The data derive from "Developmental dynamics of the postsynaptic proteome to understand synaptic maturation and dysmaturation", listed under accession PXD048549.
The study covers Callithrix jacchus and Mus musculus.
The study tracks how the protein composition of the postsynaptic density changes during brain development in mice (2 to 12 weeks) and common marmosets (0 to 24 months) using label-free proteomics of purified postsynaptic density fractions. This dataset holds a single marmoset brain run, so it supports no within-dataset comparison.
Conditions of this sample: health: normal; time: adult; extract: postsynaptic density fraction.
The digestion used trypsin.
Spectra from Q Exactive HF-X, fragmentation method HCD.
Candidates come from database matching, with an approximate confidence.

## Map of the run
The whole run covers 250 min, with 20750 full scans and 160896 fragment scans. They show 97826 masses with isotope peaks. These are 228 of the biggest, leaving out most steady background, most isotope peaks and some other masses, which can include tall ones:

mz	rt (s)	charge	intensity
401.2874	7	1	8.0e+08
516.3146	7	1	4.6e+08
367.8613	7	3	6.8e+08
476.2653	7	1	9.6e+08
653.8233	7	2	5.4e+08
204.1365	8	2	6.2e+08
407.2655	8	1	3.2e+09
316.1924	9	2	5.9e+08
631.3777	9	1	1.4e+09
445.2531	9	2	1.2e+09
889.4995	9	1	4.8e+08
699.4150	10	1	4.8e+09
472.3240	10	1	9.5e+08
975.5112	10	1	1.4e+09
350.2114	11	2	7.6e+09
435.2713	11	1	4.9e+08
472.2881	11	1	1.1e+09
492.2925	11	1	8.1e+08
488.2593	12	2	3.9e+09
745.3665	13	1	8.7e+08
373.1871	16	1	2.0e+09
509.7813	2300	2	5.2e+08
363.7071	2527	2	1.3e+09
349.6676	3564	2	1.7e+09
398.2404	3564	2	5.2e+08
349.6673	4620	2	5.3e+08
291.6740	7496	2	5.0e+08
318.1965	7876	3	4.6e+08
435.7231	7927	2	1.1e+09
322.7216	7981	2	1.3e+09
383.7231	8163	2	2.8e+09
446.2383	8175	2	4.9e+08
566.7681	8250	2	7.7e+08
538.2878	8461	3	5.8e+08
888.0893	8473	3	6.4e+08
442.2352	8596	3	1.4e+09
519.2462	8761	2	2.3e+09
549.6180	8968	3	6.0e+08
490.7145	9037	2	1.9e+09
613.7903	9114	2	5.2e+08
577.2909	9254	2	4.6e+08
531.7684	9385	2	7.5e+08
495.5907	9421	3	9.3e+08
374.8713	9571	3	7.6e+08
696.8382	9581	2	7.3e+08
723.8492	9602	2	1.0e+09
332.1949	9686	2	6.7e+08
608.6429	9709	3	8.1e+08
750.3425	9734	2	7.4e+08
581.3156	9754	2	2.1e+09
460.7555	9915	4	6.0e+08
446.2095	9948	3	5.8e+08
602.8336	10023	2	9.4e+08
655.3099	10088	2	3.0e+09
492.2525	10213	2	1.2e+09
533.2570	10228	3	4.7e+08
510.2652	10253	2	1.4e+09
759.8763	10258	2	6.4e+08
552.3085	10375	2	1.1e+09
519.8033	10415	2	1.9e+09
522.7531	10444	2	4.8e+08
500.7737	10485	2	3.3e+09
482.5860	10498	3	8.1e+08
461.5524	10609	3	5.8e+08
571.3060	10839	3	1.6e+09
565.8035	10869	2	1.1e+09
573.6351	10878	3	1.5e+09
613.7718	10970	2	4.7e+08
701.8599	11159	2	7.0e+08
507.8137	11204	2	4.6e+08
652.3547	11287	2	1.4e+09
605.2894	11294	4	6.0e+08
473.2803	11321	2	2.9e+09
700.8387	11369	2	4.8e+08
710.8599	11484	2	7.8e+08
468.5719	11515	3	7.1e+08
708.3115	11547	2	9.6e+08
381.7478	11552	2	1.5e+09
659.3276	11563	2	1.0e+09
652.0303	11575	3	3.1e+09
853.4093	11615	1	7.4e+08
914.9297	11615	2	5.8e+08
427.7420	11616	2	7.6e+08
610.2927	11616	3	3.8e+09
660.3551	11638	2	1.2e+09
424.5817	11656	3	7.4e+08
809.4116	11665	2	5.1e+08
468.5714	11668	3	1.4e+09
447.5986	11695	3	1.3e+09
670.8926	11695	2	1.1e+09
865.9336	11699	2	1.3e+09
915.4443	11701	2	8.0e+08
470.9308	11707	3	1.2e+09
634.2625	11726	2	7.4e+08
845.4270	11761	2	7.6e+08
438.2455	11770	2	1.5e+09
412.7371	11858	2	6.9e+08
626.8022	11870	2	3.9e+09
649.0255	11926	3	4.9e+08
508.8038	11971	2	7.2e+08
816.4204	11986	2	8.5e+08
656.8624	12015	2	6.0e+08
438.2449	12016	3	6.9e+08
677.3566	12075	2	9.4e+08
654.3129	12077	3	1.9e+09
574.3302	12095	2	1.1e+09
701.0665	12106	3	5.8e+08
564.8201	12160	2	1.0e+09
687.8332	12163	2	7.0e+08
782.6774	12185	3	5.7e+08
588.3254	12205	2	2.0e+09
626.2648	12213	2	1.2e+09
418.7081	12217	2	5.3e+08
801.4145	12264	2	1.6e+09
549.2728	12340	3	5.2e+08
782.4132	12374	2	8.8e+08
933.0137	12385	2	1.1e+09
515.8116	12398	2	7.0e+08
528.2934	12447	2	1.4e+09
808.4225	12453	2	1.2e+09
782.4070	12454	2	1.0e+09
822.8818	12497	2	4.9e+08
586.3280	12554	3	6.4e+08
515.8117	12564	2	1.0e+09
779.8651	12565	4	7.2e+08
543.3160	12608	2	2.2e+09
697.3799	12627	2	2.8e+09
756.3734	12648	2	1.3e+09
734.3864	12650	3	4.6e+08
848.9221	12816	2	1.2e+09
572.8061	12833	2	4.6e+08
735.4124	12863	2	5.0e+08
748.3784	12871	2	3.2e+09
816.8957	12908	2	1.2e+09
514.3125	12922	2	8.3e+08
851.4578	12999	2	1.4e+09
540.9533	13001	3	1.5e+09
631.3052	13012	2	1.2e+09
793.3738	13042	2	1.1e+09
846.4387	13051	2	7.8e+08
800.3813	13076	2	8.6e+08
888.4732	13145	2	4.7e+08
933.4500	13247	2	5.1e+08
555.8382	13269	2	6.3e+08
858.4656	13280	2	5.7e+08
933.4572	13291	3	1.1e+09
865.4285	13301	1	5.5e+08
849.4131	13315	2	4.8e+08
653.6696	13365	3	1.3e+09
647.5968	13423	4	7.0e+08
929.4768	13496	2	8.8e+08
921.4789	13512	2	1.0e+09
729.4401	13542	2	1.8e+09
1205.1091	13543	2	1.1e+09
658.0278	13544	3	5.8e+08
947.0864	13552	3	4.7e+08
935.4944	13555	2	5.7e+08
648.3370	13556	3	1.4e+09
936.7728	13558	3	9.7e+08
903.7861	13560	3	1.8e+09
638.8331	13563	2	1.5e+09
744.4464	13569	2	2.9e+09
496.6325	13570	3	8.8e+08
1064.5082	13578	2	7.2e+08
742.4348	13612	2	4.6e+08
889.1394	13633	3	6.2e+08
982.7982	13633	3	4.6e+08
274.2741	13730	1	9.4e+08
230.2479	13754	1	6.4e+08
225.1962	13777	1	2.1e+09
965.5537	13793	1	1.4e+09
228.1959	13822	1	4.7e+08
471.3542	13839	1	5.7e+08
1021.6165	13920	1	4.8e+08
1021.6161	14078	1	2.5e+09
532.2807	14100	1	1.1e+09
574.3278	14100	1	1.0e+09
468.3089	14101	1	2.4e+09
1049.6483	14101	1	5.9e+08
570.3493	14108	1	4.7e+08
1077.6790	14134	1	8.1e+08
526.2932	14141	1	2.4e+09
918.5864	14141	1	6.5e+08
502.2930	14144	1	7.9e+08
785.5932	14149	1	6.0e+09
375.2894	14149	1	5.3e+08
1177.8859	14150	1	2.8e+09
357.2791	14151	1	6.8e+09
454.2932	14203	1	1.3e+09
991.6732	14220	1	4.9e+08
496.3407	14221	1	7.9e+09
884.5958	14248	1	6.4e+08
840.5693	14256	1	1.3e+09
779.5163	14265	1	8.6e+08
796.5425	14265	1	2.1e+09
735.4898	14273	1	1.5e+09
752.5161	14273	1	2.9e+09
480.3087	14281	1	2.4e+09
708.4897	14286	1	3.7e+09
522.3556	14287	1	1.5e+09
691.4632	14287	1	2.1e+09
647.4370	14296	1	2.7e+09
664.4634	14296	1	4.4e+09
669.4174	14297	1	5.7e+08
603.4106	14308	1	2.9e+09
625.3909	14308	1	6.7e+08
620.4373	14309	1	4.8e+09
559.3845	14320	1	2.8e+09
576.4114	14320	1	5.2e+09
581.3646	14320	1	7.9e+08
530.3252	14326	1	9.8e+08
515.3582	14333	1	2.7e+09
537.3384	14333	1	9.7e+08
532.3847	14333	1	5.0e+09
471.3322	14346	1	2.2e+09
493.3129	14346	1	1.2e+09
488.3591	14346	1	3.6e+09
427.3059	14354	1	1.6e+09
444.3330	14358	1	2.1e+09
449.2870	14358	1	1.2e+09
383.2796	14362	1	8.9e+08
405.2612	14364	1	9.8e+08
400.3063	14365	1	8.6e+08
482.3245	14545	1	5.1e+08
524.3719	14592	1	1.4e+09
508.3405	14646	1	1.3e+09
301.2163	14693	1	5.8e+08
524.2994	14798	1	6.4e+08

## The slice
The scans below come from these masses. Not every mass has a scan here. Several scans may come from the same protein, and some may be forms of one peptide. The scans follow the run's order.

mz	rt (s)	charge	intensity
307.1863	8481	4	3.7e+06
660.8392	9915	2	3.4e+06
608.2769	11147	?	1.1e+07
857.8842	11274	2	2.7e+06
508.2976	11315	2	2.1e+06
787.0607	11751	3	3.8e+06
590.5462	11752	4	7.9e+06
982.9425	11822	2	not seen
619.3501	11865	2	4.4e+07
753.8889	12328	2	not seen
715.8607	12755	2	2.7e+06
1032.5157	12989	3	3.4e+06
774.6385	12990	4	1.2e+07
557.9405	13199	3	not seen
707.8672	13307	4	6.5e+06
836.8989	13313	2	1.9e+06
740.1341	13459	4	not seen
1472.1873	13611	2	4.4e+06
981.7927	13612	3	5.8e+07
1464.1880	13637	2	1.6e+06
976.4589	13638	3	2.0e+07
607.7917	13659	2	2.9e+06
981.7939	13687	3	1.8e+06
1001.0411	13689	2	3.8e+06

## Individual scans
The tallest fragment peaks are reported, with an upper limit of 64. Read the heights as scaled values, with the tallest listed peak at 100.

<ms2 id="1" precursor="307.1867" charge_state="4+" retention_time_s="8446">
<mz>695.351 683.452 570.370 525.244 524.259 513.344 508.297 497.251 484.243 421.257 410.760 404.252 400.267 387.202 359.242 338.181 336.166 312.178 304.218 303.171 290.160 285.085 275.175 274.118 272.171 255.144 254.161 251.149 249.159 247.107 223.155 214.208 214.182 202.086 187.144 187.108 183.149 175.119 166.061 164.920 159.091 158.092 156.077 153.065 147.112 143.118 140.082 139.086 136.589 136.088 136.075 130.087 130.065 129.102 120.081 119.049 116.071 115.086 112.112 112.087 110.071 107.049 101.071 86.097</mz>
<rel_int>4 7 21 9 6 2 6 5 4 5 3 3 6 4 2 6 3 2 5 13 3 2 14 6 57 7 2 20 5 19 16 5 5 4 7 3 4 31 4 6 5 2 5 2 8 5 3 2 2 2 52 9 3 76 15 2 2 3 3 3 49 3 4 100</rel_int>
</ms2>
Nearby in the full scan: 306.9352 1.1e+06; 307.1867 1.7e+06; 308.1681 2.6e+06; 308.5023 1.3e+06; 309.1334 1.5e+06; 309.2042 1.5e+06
Peak annotations: y_1 +R (175.119), y_2 +P (272.171), y_2^2+ (136.589), y_3 +K (400.267), y_5 +GL (570.370), y_6 +I (683.452), y_7^2+ +H (410.760), y_1-NH3 (158.092), y_2-H2O (254.161), y_2-NH3 (255.144), b_2-H2O (274.118), b_3-H2O (387.202), b_4-H2O (524.259), b_4-NH3 (525.244), b_6-NH3 (695.351), a_1 (101.071), int(LH-CO) (223.155), int(LH) (251.149), int(LHIG) (421.257), L/I immonium (86.097), H immonium (110.071), R-NH3 immonium (112.087), Y immonium (136.075)
Peptide call: QYLHIGLKPR picked at isotope +1 99%

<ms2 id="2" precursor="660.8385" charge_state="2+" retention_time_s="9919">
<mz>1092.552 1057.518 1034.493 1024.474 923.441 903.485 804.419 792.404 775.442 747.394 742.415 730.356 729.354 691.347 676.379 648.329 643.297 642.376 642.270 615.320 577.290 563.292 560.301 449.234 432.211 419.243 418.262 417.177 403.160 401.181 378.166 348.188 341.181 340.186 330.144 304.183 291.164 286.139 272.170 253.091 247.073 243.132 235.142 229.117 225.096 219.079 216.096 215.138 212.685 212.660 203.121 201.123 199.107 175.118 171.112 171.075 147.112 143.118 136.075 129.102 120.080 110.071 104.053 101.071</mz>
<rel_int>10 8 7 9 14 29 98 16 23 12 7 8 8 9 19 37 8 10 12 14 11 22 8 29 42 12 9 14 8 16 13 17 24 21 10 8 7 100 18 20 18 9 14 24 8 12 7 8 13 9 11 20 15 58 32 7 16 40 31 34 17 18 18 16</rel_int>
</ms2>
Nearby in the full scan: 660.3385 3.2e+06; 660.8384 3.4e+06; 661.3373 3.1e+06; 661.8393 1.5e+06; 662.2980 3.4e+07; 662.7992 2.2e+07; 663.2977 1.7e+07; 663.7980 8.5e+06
Peak annotations: y_1 +R (175.118), y_2 +P (272.170), y_4 +YQ (563.292), y_5 +I (676.379), y_6 +V (775.442), b_2 +ID (229.117), a_2 (201.123), Q immonium (101.071), Y immonium (136.075)
Peptide call: IDSTEVIYQPR 90%

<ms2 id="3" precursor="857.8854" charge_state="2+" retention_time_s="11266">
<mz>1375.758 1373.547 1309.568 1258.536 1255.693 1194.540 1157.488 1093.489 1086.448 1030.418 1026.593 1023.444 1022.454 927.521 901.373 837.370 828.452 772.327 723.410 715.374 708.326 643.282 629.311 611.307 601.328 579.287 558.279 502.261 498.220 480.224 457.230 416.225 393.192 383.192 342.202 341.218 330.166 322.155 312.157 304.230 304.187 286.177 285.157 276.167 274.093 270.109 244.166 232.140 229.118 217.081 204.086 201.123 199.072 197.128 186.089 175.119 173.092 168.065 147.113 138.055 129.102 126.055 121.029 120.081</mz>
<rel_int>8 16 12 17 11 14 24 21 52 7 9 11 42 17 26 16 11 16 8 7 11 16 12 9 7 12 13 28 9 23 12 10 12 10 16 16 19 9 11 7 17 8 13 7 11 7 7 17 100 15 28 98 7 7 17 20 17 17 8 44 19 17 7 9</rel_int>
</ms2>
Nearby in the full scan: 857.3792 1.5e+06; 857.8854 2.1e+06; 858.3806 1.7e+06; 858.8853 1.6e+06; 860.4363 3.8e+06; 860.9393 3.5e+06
Peak annotations: y_1 +R (175.119), y_2 +M(ox) (322.155), y_3 +A (393.192), y_4 +S (480.224), y_5 +Y (643.282), y_6 +E (772.327), y_7 +E (901.373), y_9 +GQ (1086.448), y_10 +A (1157.488), y_11 +T (1258.536), y_12 +D (1373.547), b_2 +DI (229.118), b_3 +L (342.202), b_4 +D (457.230), b_5 +T (558.279), b_6 +A (629.311), y_4-CH4SO (416.225), y_5-CH4SO (579.287), y_6-CH4SO (708.326), y_7-CH4SO (837.370), y_9-CH4SO (1022.454), y_10-CH4SO (1093.489), y_11-CH4SO (1194.540), y_12-CH4SO (1309.568), b_6-H2O (611.307), a_2 (201.123), int(TA) (173.092), int(DT-H2O) (199.072), int(DT) (217.081), int(LDT-H2O) (312.157), int(LDT) (330.166)
Peptide call: DILDTAGQEEYSAM(ox)R 99%

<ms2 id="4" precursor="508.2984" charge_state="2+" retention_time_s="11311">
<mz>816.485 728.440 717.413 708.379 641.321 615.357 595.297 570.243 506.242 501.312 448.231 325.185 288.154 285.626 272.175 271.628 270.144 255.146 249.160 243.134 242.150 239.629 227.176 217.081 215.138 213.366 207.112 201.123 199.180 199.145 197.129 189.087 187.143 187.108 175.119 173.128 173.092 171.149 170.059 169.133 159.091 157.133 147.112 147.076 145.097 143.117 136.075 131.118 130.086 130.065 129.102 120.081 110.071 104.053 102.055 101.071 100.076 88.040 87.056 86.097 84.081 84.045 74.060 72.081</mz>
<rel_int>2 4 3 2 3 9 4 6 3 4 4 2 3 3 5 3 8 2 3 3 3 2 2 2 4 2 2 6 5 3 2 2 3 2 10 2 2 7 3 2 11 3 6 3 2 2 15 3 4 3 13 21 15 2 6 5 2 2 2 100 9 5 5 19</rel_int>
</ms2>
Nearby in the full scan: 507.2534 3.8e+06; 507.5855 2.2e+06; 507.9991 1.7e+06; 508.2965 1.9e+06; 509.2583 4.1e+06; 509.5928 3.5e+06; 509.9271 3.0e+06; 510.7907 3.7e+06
Peak annotations: y_1 +R (175.119), y_5 (501.312), y_6 +N (615.357), y_7 +I (728.440), b_3 +SSL (288.154), b_3-H2O (270.144), a_2 (147.076), V immonium (72.081), L/I immonium (86.097), N immonium (87.056)
Peptide call: SSLINGLVGR 90%
Probable second peptide in the scan: M(ox)REHLELFWSR/3 at m/z 507.25, with y_3 (448.231), b_4 (570.243), y_4 (595.297), y_5 (708.379)

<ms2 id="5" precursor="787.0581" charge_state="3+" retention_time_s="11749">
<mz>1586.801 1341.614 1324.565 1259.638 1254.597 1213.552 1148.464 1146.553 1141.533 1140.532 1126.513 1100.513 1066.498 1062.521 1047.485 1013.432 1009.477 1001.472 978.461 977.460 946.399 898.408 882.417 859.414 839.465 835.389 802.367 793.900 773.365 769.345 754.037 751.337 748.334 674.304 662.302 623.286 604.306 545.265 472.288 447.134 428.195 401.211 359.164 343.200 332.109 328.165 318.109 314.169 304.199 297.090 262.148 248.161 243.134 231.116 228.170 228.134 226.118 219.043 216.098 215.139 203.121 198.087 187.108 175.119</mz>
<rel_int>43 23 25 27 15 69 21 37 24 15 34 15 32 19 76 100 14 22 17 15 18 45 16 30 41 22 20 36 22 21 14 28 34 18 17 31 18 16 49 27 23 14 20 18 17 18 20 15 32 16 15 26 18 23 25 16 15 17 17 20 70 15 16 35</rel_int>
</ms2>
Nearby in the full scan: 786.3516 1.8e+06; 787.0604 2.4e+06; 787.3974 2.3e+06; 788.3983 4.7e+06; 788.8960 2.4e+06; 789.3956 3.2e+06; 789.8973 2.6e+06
Peak annotations: y_1 +R (175.119), y_2 +S (262.148), y_4 +LP (472.288), y_6 +C(cm)D (748.334), y_9 +GNK (1047.485), y_10 +V (1146.553), y_11 +L (1259.638), y_14 +PMV (1586.801), y_14^2+ (793.900), y_19^2+ (1066.498), y_20^3+ +K (754.037), b_2 +VK (228.170), b_3 +D (343.200), b_6 +SED (674.304), b_7 +V (773.365), b_9 +PM (1001.472), b_10 +V (1100.513), y_4-NH3^2+ (228.134), int(DSE) (332.109), int(DSED) (447.134)
Peptide call: VKDSEDVPMVLVGNKC(cm)DLPSR 99%

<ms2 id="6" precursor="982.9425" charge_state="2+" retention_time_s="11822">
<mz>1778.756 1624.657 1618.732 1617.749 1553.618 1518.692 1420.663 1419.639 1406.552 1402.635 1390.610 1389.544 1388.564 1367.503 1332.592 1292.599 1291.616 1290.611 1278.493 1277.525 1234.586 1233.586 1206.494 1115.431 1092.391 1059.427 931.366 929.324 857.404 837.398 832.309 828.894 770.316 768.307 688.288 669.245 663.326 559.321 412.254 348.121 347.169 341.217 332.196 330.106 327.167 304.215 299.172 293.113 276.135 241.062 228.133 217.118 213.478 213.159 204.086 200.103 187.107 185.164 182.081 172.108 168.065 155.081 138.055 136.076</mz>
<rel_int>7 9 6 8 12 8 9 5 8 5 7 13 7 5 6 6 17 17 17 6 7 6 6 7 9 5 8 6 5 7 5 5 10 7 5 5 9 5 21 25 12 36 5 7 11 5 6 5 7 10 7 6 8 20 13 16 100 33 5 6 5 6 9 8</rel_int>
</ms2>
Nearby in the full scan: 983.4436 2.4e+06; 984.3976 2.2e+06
Peak annotations: y_2 +PA (187.107), y_3 +C(cm) (348.121), y_7 (770.316), y_10 +TDE (1115.431), y_11 +Y (1278.493), y_12 +Q (1406.552), y_13 +F (1553.618), y_14 +A (1624.657), b_2 +LV (213.159), b_3 +Q (341.217), b_4 +A (412.254), b_5 +F (559.321), b_13 (1518.692), b_14 +V (1617.749), b_15 +C(cm) (1778.756), y_13-H2O^2+ (768.307), a_2 (185.164), int(QA-CO) (172.108), int(QA) (200.103), int(VQ) (228.133), int(FQ) (276.135), int(VQA) (299.172), int(QAF) (347.169), Y immonium (136.076)
Peptide call: LVQAFQYTDEHGEVC(cm)PA 99%

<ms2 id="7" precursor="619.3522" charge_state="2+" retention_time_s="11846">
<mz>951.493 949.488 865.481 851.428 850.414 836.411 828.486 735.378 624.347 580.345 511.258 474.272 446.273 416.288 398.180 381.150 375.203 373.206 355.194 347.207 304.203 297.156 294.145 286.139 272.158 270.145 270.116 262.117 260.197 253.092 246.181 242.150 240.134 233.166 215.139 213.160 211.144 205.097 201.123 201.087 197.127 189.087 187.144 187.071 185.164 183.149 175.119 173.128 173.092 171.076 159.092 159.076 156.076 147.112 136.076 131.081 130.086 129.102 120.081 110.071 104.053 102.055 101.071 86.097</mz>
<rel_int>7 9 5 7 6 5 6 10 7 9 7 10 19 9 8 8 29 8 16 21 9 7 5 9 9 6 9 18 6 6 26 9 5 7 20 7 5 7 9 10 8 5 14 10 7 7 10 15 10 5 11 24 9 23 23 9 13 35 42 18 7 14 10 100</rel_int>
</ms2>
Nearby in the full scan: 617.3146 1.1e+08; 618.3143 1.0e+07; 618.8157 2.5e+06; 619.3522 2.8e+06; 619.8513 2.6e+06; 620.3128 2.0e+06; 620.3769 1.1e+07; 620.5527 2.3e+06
Peak annotations: y_1 +H (156.076), y_2 +N (270.116), y_3 +Q (398.180), y_4 +I (511.258), y_5 +L (624.347), y_7 +IQ (865.481), b_2 +SA (159.076), b_3 +L (272.158), b_4 +T (373.206), y_2-NH3 (253.092), y_3-NH3 (381.150), y_6-NH3 (735.378), b_4-H2O (355.194), a_2 (131.081), L/I immonium (86.097), Q immonium (101.071), H immonium (110.071)
Peptide call: SALTIQLIQNH 99%

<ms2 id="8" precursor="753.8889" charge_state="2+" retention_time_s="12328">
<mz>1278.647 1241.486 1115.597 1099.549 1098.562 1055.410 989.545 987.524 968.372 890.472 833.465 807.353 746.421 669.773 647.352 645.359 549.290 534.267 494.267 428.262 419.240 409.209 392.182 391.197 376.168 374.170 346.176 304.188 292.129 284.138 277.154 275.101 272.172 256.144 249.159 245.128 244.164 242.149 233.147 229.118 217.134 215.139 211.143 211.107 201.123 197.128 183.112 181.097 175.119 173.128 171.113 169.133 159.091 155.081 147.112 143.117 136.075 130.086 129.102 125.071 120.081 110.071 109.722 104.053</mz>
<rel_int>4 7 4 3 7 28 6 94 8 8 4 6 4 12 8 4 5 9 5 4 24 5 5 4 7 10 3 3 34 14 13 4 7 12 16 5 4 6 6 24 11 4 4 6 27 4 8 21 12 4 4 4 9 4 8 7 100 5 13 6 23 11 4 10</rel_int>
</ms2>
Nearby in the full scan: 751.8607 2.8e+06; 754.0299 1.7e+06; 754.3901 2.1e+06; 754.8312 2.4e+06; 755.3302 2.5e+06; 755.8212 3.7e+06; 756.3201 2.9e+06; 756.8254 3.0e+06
Peak annotations: y_1 +R (175.119), y_2 +P (272.172), y_3 +F (419.240), y_4 +D (534.267), y_5 +L (647.352), y_6 +V (746.421), y_8 +GS (890.472), y_9 +P (987.524), y_9^2+ (494.267), y_11 +YQ (1278.647), b_2 +EV (229.118), b_3 +Y (392.182), y_10-NH3 (1098.562), y_10-H2O^2+ (549.290), b_2-H2O (211.107), b_3-H2O (374.170), a_2 (201.123), int(PG) (155.081), int(FP-CO) (217.134), int(FP) (245.128), int(YQ) (292.129), int(VYQ) (391.197), F immonium (120.081), Y immonium (136.075)
Peptide call: EVYQPGSVLDFPR 90%

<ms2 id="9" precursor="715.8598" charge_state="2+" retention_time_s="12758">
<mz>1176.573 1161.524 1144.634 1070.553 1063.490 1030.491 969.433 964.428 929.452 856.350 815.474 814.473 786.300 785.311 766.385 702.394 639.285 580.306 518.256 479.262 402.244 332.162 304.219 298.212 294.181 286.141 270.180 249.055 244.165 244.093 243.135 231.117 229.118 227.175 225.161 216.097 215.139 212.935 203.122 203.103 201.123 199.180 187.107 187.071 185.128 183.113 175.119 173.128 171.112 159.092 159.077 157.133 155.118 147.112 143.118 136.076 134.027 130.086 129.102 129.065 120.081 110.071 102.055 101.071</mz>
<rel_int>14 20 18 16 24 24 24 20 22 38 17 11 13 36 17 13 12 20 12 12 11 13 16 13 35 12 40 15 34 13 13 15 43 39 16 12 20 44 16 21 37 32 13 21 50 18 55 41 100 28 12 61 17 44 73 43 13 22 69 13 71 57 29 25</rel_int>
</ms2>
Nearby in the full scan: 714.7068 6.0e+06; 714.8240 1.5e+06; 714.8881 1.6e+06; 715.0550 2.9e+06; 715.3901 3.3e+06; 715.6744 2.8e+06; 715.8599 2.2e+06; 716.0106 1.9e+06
Peak annotations: y_1 +K (147.112), y_4 +NFA (479.262), y_5 +T (580.306), y_6 +W (766.385), y_7 +Y (929.452), y_8 +T (1030.491), b_2 +AV (171.112), b_3 +V (270.180), y_1-H2O (129.102), y_1-NH3 (130.086), y_2-NH3 (201.123), a_2 (143.118), int(VMT) (332.162), F immonium (120.081), Y immonium (136.076), W immonium (159.092)
Peptide call: AVVMTYWTNFAK 99%

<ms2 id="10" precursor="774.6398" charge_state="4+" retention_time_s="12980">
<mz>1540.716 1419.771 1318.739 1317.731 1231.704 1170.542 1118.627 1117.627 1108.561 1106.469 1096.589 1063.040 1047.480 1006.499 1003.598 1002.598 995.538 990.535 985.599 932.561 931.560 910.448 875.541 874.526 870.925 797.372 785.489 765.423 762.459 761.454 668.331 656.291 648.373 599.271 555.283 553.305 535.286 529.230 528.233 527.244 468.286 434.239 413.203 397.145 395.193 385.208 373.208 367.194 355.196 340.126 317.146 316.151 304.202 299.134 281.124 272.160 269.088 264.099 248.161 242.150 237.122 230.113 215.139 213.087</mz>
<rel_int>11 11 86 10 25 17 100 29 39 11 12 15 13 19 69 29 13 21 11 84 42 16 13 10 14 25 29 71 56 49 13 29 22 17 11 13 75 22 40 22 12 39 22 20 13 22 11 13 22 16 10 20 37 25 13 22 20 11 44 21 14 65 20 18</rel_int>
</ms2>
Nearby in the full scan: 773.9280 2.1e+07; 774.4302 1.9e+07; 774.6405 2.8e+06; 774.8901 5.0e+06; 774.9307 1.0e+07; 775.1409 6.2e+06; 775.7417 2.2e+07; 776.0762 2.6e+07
Peak annotations: y_4 (553.305), y_5 +D (668.331), y_6 +E (797.372), y_7 +I (910.448), y_9 +PT (1108.561), b_3 +SAL (272.160), b_4 +T (373.208), y_4-H2O (535.286), b_4-H2O (355.196), b_5-H2O (468.286)
Peptide call: SALTIQLIQNHFVDEYDPTIEDSYRK 90%
Probable second peptide in the scan: QTSLDAGILITWTK/2 at m/z 773.93, with b_2 (230.113), y_2 (248.161), b_3 (317.146), y_3 (434.239), y_6 (761.454), y_8 (931.560), y_12 (1317.731)

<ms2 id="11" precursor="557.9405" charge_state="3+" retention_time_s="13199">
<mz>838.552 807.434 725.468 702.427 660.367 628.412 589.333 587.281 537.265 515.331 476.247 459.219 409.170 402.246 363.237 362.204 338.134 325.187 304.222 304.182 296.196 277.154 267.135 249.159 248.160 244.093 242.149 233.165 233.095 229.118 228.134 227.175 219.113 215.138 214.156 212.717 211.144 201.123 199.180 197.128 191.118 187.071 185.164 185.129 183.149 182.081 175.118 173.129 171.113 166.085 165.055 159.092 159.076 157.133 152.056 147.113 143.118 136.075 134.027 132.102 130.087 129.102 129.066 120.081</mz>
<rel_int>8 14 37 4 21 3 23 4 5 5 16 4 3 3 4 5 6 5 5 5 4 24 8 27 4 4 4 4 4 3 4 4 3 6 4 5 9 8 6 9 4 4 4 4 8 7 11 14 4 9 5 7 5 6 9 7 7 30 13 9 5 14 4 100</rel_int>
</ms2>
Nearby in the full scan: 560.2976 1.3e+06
Peak annotations: y_1 +K (147.113), y_2 +T (248.160), y_3 +N (362.204), y_4 +N (476.247), y_5 +I (589.333), y_6 +A (660.367), y_7 +F (807.434), b_2 +TG (159.076), y_1-H2O (129.102), y_1-NH3 (130.087), y_4-NH3 (459.219), b_6-H2O (587.281), int(GEG) (244.093), F immonium (120.081)
Peptide call: TGEGFLC(cm)VFAINNTK 99%

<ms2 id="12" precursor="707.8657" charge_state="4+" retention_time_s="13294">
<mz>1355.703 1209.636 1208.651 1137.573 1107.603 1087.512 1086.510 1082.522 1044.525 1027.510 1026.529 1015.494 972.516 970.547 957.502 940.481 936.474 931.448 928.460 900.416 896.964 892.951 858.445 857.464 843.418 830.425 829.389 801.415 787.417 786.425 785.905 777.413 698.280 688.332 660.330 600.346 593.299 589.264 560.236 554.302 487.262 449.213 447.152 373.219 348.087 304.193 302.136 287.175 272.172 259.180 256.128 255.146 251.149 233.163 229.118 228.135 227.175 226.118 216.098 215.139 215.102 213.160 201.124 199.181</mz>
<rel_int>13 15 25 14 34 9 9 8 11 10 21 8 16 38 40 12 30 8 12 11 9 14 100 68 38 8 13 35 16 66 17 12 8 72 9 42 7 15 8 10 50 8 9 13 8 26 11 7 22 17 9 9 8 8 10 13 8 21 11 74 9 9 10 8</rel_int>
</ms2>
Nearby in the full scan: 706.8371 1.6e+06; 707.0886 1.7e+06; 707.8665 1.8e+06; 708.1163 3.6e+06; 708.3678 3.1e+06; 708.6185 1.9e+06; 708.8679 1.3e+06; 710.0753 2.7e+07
Peak annotations: y_2 +PR (272.172), y_3 +T (373.219), y_4 +N (487.262), y_5 +I (600.346), y_6 +W (786.425), y_7 +A (857.464), y_8 +L (970.547), y_9 +H (1107.603), y_9^2+ (554.302), y_10 +T (1208.651), y_11 +F (1355.703), y_13^2+ +SQ (785.905), y_14^2+ +D (843.418), y_15^2+ +V (892.951), y_16^2+ +S (936.474), b_5 (589.264), b_6 +V (688.332), b_7 +L (801.415), b_8 +G (858.445), b_9 +V (957.502), b_10 +S (1044.525), y_2-NH3 (255.146), b_9-NH3 (940.481), b_10-H2O (1026.529), b_10-NH3 (1027.510), int(EV-CO) (201.124), int(VL) (213.160), int(VD) (215.102), int(SQ) (216.098), int(IN) (228.135), int(EV) (229.118), int(HL) (251.149), int(SVD) (302.136), int(GC(cm)E) (348.087), int(GC(cm)EV) (447.152)
Peptide call: KLGC(cm)EVLGVSVDSQFTHLAWINTPR 99%

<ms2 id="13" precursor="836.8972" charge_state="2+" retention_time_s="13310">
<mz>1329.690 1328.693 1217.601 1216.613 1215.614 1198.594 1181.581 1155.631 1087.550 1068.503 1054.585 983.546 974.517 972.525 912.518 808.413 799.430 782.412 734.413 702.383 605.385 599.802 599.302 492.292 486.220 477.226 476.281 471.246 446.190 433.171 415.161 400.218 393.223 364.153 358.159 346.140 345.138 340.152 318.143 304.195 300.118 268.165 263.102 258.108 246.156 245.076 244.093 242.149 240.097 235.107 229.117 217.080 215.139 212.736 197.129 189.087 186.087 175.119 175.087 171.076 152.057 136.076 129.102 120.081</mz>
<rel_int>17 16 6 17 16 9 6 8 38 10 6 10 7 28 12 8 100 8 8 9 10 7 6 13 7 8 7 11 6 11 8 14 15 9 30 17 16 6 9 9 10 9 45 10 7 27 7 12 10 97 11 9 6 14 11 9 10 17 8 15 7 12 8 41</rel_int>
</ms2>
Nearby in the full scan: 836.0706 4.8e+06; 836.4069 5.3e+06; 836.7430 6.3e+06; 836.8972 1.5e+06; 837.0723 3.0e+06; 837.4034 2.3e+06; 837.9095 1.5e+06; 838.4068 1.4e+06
Peak annotations: y_4 (477.226), y_7 +FAI (808.413), y_9 +C(cm)V (1068.503), y_10 +L (1181.581), b_4 (345.138), y_1-H2O (129.102), F immonium (120.081)
Peptide call: TGEGFLC(cm)VFAIN(deam)NTK 35% or TGEGFLC(cm)VFAINN(deam)TK 20%
These differ only in where the modification sits.

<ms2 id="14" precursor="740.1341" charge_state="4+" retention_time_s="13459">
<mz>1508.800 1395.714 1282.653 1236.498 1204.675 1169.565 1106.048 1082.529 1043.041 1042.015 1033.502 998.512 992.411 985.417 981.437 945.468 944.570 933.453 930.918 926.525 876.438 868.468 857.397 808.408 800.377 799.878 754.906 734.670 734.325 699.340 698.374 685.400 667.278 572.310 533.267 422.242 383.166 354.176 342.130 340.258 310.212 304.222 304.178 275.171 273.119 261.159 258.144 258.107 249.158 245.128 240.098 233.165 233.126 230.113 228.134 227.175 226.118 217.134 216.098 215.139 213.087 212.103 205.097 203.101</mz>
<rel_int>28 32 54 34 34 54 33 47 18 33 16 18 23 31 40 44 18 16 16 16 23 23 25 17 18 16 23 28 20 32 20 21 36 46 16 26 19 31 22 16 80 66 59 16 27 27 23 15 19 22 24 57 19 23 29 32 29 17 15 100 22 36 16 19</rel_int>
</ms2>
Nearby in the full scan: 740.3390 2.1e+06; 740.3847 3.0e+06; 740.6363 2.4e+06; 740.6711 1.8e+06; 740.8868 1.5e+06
Peak annotations: y_2 +QK (275.171), y_3 +F (422.242), y_7 (808.408), y_8 +H (945.468), y_9 +H (1082.529), y_10 +S (1169.565), y_11 +L (1282.653), y_12 +I (1395.714), y_12^2+ (698.374), y_13 +L (1508.800), y_13^2+ (754.906), y_15^2+ +NL (868.468), y_17^2+ +C(cm)V (998.512), y_18^2+ +S (1042.015), y_20^2+ +GA (1106.048), b_2 +IT (215.139), y_2-NH3 (258.144), y_9-NH3^2+ (533.267), y_18-NH3^2+ (1033.502), b_3-H2O (310.212), int(SGA) (216.098), int(GSGA) (273.119), int(LLI) (340.258)
Peptide call: ITIFGSGAGASC(cm)VNLLILSHHSEGLFQK 90%

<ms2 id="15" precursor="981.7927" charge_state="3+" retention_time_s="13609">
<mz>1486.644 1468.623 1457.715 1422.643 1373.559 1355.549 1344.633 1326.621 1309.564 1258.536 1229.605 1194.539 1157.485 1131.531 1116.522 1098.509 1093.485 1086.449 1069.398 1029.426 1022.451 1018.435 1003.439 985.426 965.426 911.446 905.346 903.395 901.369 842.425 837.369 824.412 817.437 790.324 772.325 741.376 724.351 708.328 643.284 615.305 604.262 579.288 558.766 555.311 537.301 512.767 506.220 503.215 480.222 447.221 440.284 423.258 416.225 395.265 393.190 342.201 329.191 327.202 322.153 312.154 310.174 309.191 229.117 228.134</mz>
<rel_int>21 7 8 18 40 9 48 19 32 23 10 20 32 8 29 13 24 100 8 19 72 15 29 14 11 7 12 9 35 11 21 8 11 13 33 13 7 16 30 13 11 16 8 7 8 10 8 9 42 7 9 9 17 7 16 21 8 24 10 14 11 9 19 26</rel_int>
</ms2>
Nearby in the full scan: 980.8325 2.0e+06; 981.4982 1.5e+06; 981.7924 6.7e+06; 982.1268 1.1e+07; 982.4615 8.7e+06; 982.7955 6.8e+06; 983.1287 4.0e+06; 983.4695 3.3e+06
Relative to scan 3, this peptide measures about 1228.60 Da heavier. Shared peaks include that scan's y_4, y_5, y_6, y_7, y_9, y_10, y_11 and y_12. Moved by the same mass: that scan's b_2 to 1457.715 (b_13 here).
Peak annotations: y_2 +M(ox)R (322.153), y_3 +A (393.190), y_4 +S (480.222), y_5 +Y (643.284), y_6 +E (772.325), y_7 +E (901.369), y_8 +Q (1029.426), y_9 +G (1086.449), y_10 +A (1157.485), y_11 +T (1258.536), y_12 +D (1373.559), y_13 +L (1486.644), b_2 +QV (228.134), b_3 +V (327.202), b_4 +I (440.284), b_5 +D (555.311), b_7 +GE (741.376), b_8 +T (842.425), b_9 +C(cm) (1003.439), b_10 +L (1116.522), b_11 +L (1229.605), b_12 +D (1344.633), b_13 +I (1457.715), y_3-CH4SO (329.191), y_4-CH4SO (416.225), y_5-CH4SO (579.288), y_6-CH4SO (708.328), y_7-CH4SO (837.369), y_8-CH4SO (965.426), y_9-CH4SO (1022.451), y_11-CH4SO (1194.539), y_12-CH4SO (1309.564), y_12-H2O (1355.549), y_13-CH4SO (1422.643), y_13-H2O (1468.623), y_19-NH3^2+ (1093.485), b_3-H2O (309.191), b_3-NH3 (310.174), b_4-NH3 (423.258), b_5-H2O (537.301), b_7-NH3 (724.351), b_8-H2O (824.412), b_9-H2O (985.426), b_10-H2O (1098.509), b_12-H2O (1326.621), int(ID) (229.117), int(LLD) (342.201), int(C(cm)LLD) (503.215)
Peptide call: QVVIDGETC(cm)LLDILDTAGQEEYSAM(ox)R 99%

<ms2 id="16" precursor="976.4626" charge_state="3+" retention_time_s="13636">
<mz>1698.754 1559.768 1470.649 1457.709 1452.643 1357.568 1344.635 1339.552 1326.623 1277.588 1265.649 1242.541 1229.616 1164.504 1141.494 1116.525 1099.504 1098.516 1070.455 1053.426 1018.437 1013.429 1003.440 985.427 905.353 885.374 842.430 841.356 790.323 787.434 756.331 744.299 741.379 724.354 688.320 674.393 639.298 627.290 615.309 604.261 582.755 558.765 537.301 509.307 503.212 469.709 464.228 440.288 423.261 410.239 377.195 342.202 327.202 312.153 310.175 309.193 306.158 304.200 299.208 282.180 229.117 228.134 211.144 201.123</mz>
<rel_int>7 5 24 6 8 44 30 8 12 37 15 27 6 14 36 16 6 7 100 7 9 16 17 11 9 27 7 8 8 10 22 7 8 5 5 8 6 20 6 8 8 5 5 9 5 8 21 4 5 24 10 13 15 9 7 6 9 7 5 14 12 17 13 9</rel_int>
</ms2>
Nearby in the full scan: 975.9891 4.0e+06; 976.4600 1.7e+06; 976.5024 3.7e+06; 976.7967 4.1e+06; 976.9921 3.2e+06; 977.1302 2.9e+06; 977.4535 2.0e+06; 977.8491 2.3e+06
Relative to scan 15, this peptide measures about 15.99 Da lighter. The peaks in common include that scan's b_4, b_7, b_8, b_9, b_10, b_11, b_12 and b_13. Shifted by that mass: that scan's y_2 to 306.158, y_3 to 377.195, y_4 to 464.228, y_5 to 627.290, y_6 to 756.331.
Peak annotations: y_2 +MR (306.158), y_3 +A (377.195), y_4 +S (464.228), y_5 +Y (627.290), y_6 +E (756.331), y_7 +E (885.374), y_8 +Q (1013.429), y_9 +G (1070.455), y_10 +A (1141.494), y_11 +T (1242.541), y_12 +D (1357.568), y_13 +L (1470.649), y_15 +DI (1698.754), b_2 +QV (228.134), b_3 +V (327.202), b_4 +I (440.288), b_7 +DGE (741.379), b_8 +T (842.430), b_9 +C(cm) (1003.440), b_10 +L (1116.525), b_11 +L (1229.616), b_12 +D (1344.635), b_13 +I (1457.709), y_9-NH3 (1053.426), y_12-H2O (1339.552), y_13-H2O (1452.643), b_3-H2O (309.193), b_3-NH3 (310.175), b_4-NH3 (423.261), b_5-H2O (537.301), b_7-NH3 (724.354), b_9-H2O (985.427), b_10-H2O (1098.516), b_10-NH3 (1099.504), b_12-H2O (1326.623), a_3 (299.208), int(ID-CO) (201.123), int(ID) (229.117), int(LLD) (342.202), int(C(cm)LLD) (503.212)
Peptide call: QVVIDGETC(cm)LLDILDTAGQEEYSAMR 99%

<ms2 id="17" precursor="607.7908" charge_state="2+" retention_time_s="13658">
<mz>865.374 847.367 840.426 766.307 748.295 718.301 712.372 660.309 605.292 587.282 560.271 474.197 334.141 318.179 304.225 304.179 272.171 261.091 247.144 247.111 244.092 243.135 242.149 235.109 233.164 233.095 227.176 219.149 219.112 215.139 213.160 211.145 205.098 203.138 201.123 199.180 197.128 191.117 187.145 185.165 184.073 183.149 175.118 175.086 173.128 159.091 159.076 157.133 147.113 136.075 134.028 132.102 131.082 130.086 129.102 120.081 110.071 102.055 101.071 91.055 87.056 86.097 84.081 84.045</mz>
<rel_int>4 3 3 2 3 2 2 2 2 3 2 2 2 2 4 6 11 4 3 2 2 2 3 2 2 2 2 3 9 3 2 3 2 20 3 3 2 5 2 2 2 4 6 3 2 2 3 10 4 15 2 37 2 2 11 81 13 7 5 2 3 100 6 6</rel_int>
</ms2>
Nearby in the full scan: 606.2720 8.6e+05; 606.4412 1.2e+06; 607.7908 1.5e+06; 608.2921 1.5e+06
Relative to scan 11, the neutral mass is about 457.23 Da lighter. Shared peaks include scan 11's b_2. Moved by the same mass: scan 11's y_5 to 132.102 (y_1 here), y_6 to 203.138 (y_2 here).
Peak annotations: y_1 +I (132.102), y_2 +A (203.138), b_2 +TG (159.076), b_6 (605.292), b_7 +C(cm) (766.307), b_8 +V (865.374), b_5-H2O (474.197), b_6-H2O (587.282), b_7-H2O (748.295), b_8-H2O (847.367), a_2 (131.082), int(FA-CO) (191.117), int(GF) (205.098), int(FA) (219.112), int(VF-CO) (219.149), int(C(cm)V-CO) (233.095), int(GEG) (244.092), int(VF) (247.144), int(C(cm)V) (261.091), int(GFL) (318.179), int(EGF) (334.141), E-H2O immonium (84.045), L/I immonium (86.097), E immonium (102.055), F immonium (120.081)
Peptide call: TGEGFLC(cm)VFAI 99%

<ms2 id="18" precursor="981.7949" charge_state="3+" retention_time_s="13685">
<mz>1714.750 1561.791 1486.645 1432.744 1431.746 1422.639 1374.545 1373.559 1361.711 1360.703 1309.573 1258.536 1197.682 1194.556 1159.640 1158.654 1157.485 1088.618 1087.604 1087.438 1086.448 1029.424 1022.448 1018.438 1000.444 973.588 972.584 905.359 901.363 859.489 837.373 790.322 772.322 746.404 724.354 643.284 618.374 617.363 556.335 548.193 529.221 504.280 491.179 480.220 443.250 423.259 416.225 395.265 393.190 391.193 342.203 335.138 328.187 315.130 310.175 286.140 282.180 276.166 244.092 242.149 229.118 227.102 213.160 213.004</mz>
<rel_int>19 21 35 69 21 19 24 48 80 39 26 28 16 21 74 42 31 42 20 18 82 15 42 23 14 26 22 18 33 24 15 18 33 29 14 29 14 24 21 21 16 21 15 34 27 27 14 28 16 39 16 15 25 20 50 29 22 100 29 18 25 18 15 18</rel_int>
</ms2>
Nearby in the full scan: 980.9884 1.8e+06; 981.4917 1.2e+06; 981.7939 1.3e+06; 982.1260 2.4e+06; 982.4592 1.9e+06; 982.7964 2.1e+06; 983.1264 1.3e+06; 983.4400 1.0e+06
Same precursor as scan 15. Shared peaks include that scan's y_6, y_7, y_8, y_9, y_10, y_11, y_12 and y_13.
Peak annotations: y_3 +AM(ox)R (393.190), y_4 +S (480.220), y_5 +Y (643.284), y_6 +E (772.322), y_7 +E (901.363), y_8 +Q (1029.424), y_9 +G (1086.448), y_10 +A (1157.485), y_11 +T (1258.536), y_12 +D (1373.559), y_13 +L (1486.645), y_15 +DI (1714.750), y_4-CH4SO (416.225), y_7-CH4SO (837.373), y_9-CH4SO (1022.448), y_13-CH4SO (1422.639), b_3-NH3 (310.175), b_4-NH3 (423.259), b_7-NH3 (724.354), int(IDG) (286.140), int(GQE) (315.130), int(VID) (328.187), int(LLD) (342.203), int(ILDT) (443.250)
Peptide call: QVVIDGETC(cm)LLDILDTAGQEEYSAM(ox)R 90%

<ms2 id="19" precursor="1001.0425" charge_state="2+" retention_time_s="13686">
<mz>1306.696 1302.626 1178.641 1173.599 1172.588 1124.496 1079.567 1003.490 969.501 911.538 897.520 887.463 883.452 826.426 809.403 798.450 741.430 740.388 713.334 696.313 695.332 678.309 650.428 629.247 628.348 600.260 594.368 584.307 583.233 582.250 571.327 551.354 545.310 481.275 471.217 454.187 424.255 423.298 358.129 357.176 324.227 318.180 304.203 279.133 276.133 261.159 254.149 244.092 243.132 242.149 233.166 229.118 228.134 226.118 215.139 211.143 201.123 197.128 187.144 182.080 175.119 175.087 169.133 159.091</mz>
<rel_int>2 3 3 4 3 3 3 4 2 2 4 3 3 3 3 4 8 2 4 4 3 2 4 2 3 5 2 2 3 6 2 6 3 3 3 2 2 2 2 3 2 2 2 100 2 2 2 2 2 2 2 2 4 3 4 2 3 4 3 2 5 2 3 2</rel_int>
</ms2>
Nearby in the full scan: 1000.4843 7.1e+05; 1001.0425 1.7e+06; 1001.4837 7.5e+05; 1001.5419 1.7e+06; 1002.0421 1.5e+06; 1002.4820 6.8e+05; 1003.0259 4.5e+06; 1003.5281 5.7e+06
Peak annotations: y_1 +Y (182.080), y_2 +P (279.133), b_2 +EL (243.132), b_3 +N (357.176), b_4 +N (471.217), b_5 +E (600.260), b_7 +IL (826.426), b_8 +G (883.452), b_10 +PV (1079.567), b_11 +V (1178.641), b_12 +Q (1306.696), b_4-NH3 (454.187), b_5-H2O (582.250), b_5-NH3 (583.233), b_6-H2O (695.332), b_6-NH3 (696.313), b_7-NH3 (809.403), a_2 (215.139), int(PV-CO) (169.133), int(PV) (197.128), int(LN) (228.134), int(FL-CO) (233.166), int(NE) (244.092), int(GPV) (254.149), int(FL) (261.159), int(QF) (276.133), int(FLG) (318.180), int(PVVQ) (424.255)
Peptide call: ELNNEILGPVVQFLGVPY 99%

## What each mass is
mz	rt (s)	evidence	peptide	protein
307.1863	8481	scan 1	QYLHIGLKPR picked at isotope +1	Nlgn2
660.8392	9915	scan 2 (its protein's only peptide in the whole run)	IDSTEVIYQPR	Stk11 (rests on one peptide)
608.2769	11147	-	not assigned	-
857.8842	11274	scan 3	DILDTAGQEEYSAM(ox)R	KRAS (or a close relative)
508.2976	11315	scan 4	SSLINGLVGR	GNL1
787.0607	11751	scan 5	VKDSEDVPMVLVGNKC(cm)DLPSR	KRAS
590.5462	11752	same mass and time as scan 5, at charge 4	VKDSEDVPMVLVGNKC(cm)DLPSR	KRAS
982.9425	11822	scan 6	LVQAFQYTDEHGEVC(cm)PA	PRDX2
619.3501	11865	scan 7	SALTIQLIQNH	KRAS (or a close relative)
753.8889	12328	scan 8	EVYQPGSVLDFPR	GNL1
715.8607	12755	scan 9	AVVMTYWTNFAK	Nlgn2 (or a close relative)
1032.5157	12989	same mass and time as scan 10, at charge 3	SALTIQLIQNHFVDEYDPTIEDSYRK	KRAS (or a close relative)
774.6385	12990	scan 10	SALTIQLIQNHFVDEYDPTIEDSYRK	KRAS (or a close relative)
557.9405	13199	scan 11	TGEGFLC(cm)VFAINNTK	KRAS (or a close relative)
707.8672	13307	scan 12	KLGC(cm)EVLGVSVDSQFTHLAWINTPR	PRDX2
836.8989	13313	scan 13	TGEGFLC(cm)VFAIN(deam)NTK (only a guess)	KRAS (or a close relative), if the peptide is right
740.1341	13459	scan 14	ITIFGSGAGASC(cm)VNLLILSHHSEGLFQK	Nlgn2
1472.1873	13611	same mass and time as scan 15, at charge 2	QVVIDGETC(cm)LLDILDTAGQEEYSAM(ox)R	KRAS (or a close relative)
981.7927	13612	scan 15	QVVIDGETC(cm)LLDILDTAGQEEYSAM(ox)R	KRAS (or a close relative)
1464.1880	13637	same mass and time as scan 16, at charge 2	QVVIDGETC(cm)LLDILDTAGQEEYSAMR	KRAS (or a close relative)
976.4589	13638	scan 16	QVVIDGETC(cm)LLDILDTAGQEEYSAMR	KRAS (or a close relative)
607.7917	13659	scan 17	TGEGFLC(cm)VFAI	KRAS (or a close relative)
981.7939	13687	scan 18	QVVIDGETC(cm)LLDILDTAGQEEYSAM(ox)R	KRAS (or a close relative)
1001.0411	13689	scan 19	ELNNEILGPVVQFLGVPY	Nlgn2

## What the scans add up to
- Scans 1, 9, 14 and 19: 4 peptides of Neuroligin-2 (Nlgn2, Q69ZK9, Mus musculus). These scans cover residues 57-74, 259-286, 532-543 and 579-588 of its 836 residues. 1 of the peptides could also come from a close relative.
- Scans 3, 5, 7, 10, 11, 15, 16, 17 and 18: 7 peptides of small monomeric GTPase (KRAS, U3EMK5). These scans cover residues 17-68, 74-88 and 103-123 of its 188 residues. 6 of the peptides could also come from a close relative. Scan 13 may belong here too.
- Scans 4 and 8: 2 peptides of Guanine nucleotide-binding protein-like 1 (GNL1, F6XWQ8). These scans cover residues 119-131 and 395-404 of its 628 residues.
- Scans 6 and 12: 2 peptides of Peroxiredoxin-2 (PRDX2, U3BQQ2). These scans cover residues 67-91 and 158-174 of its 198 residues.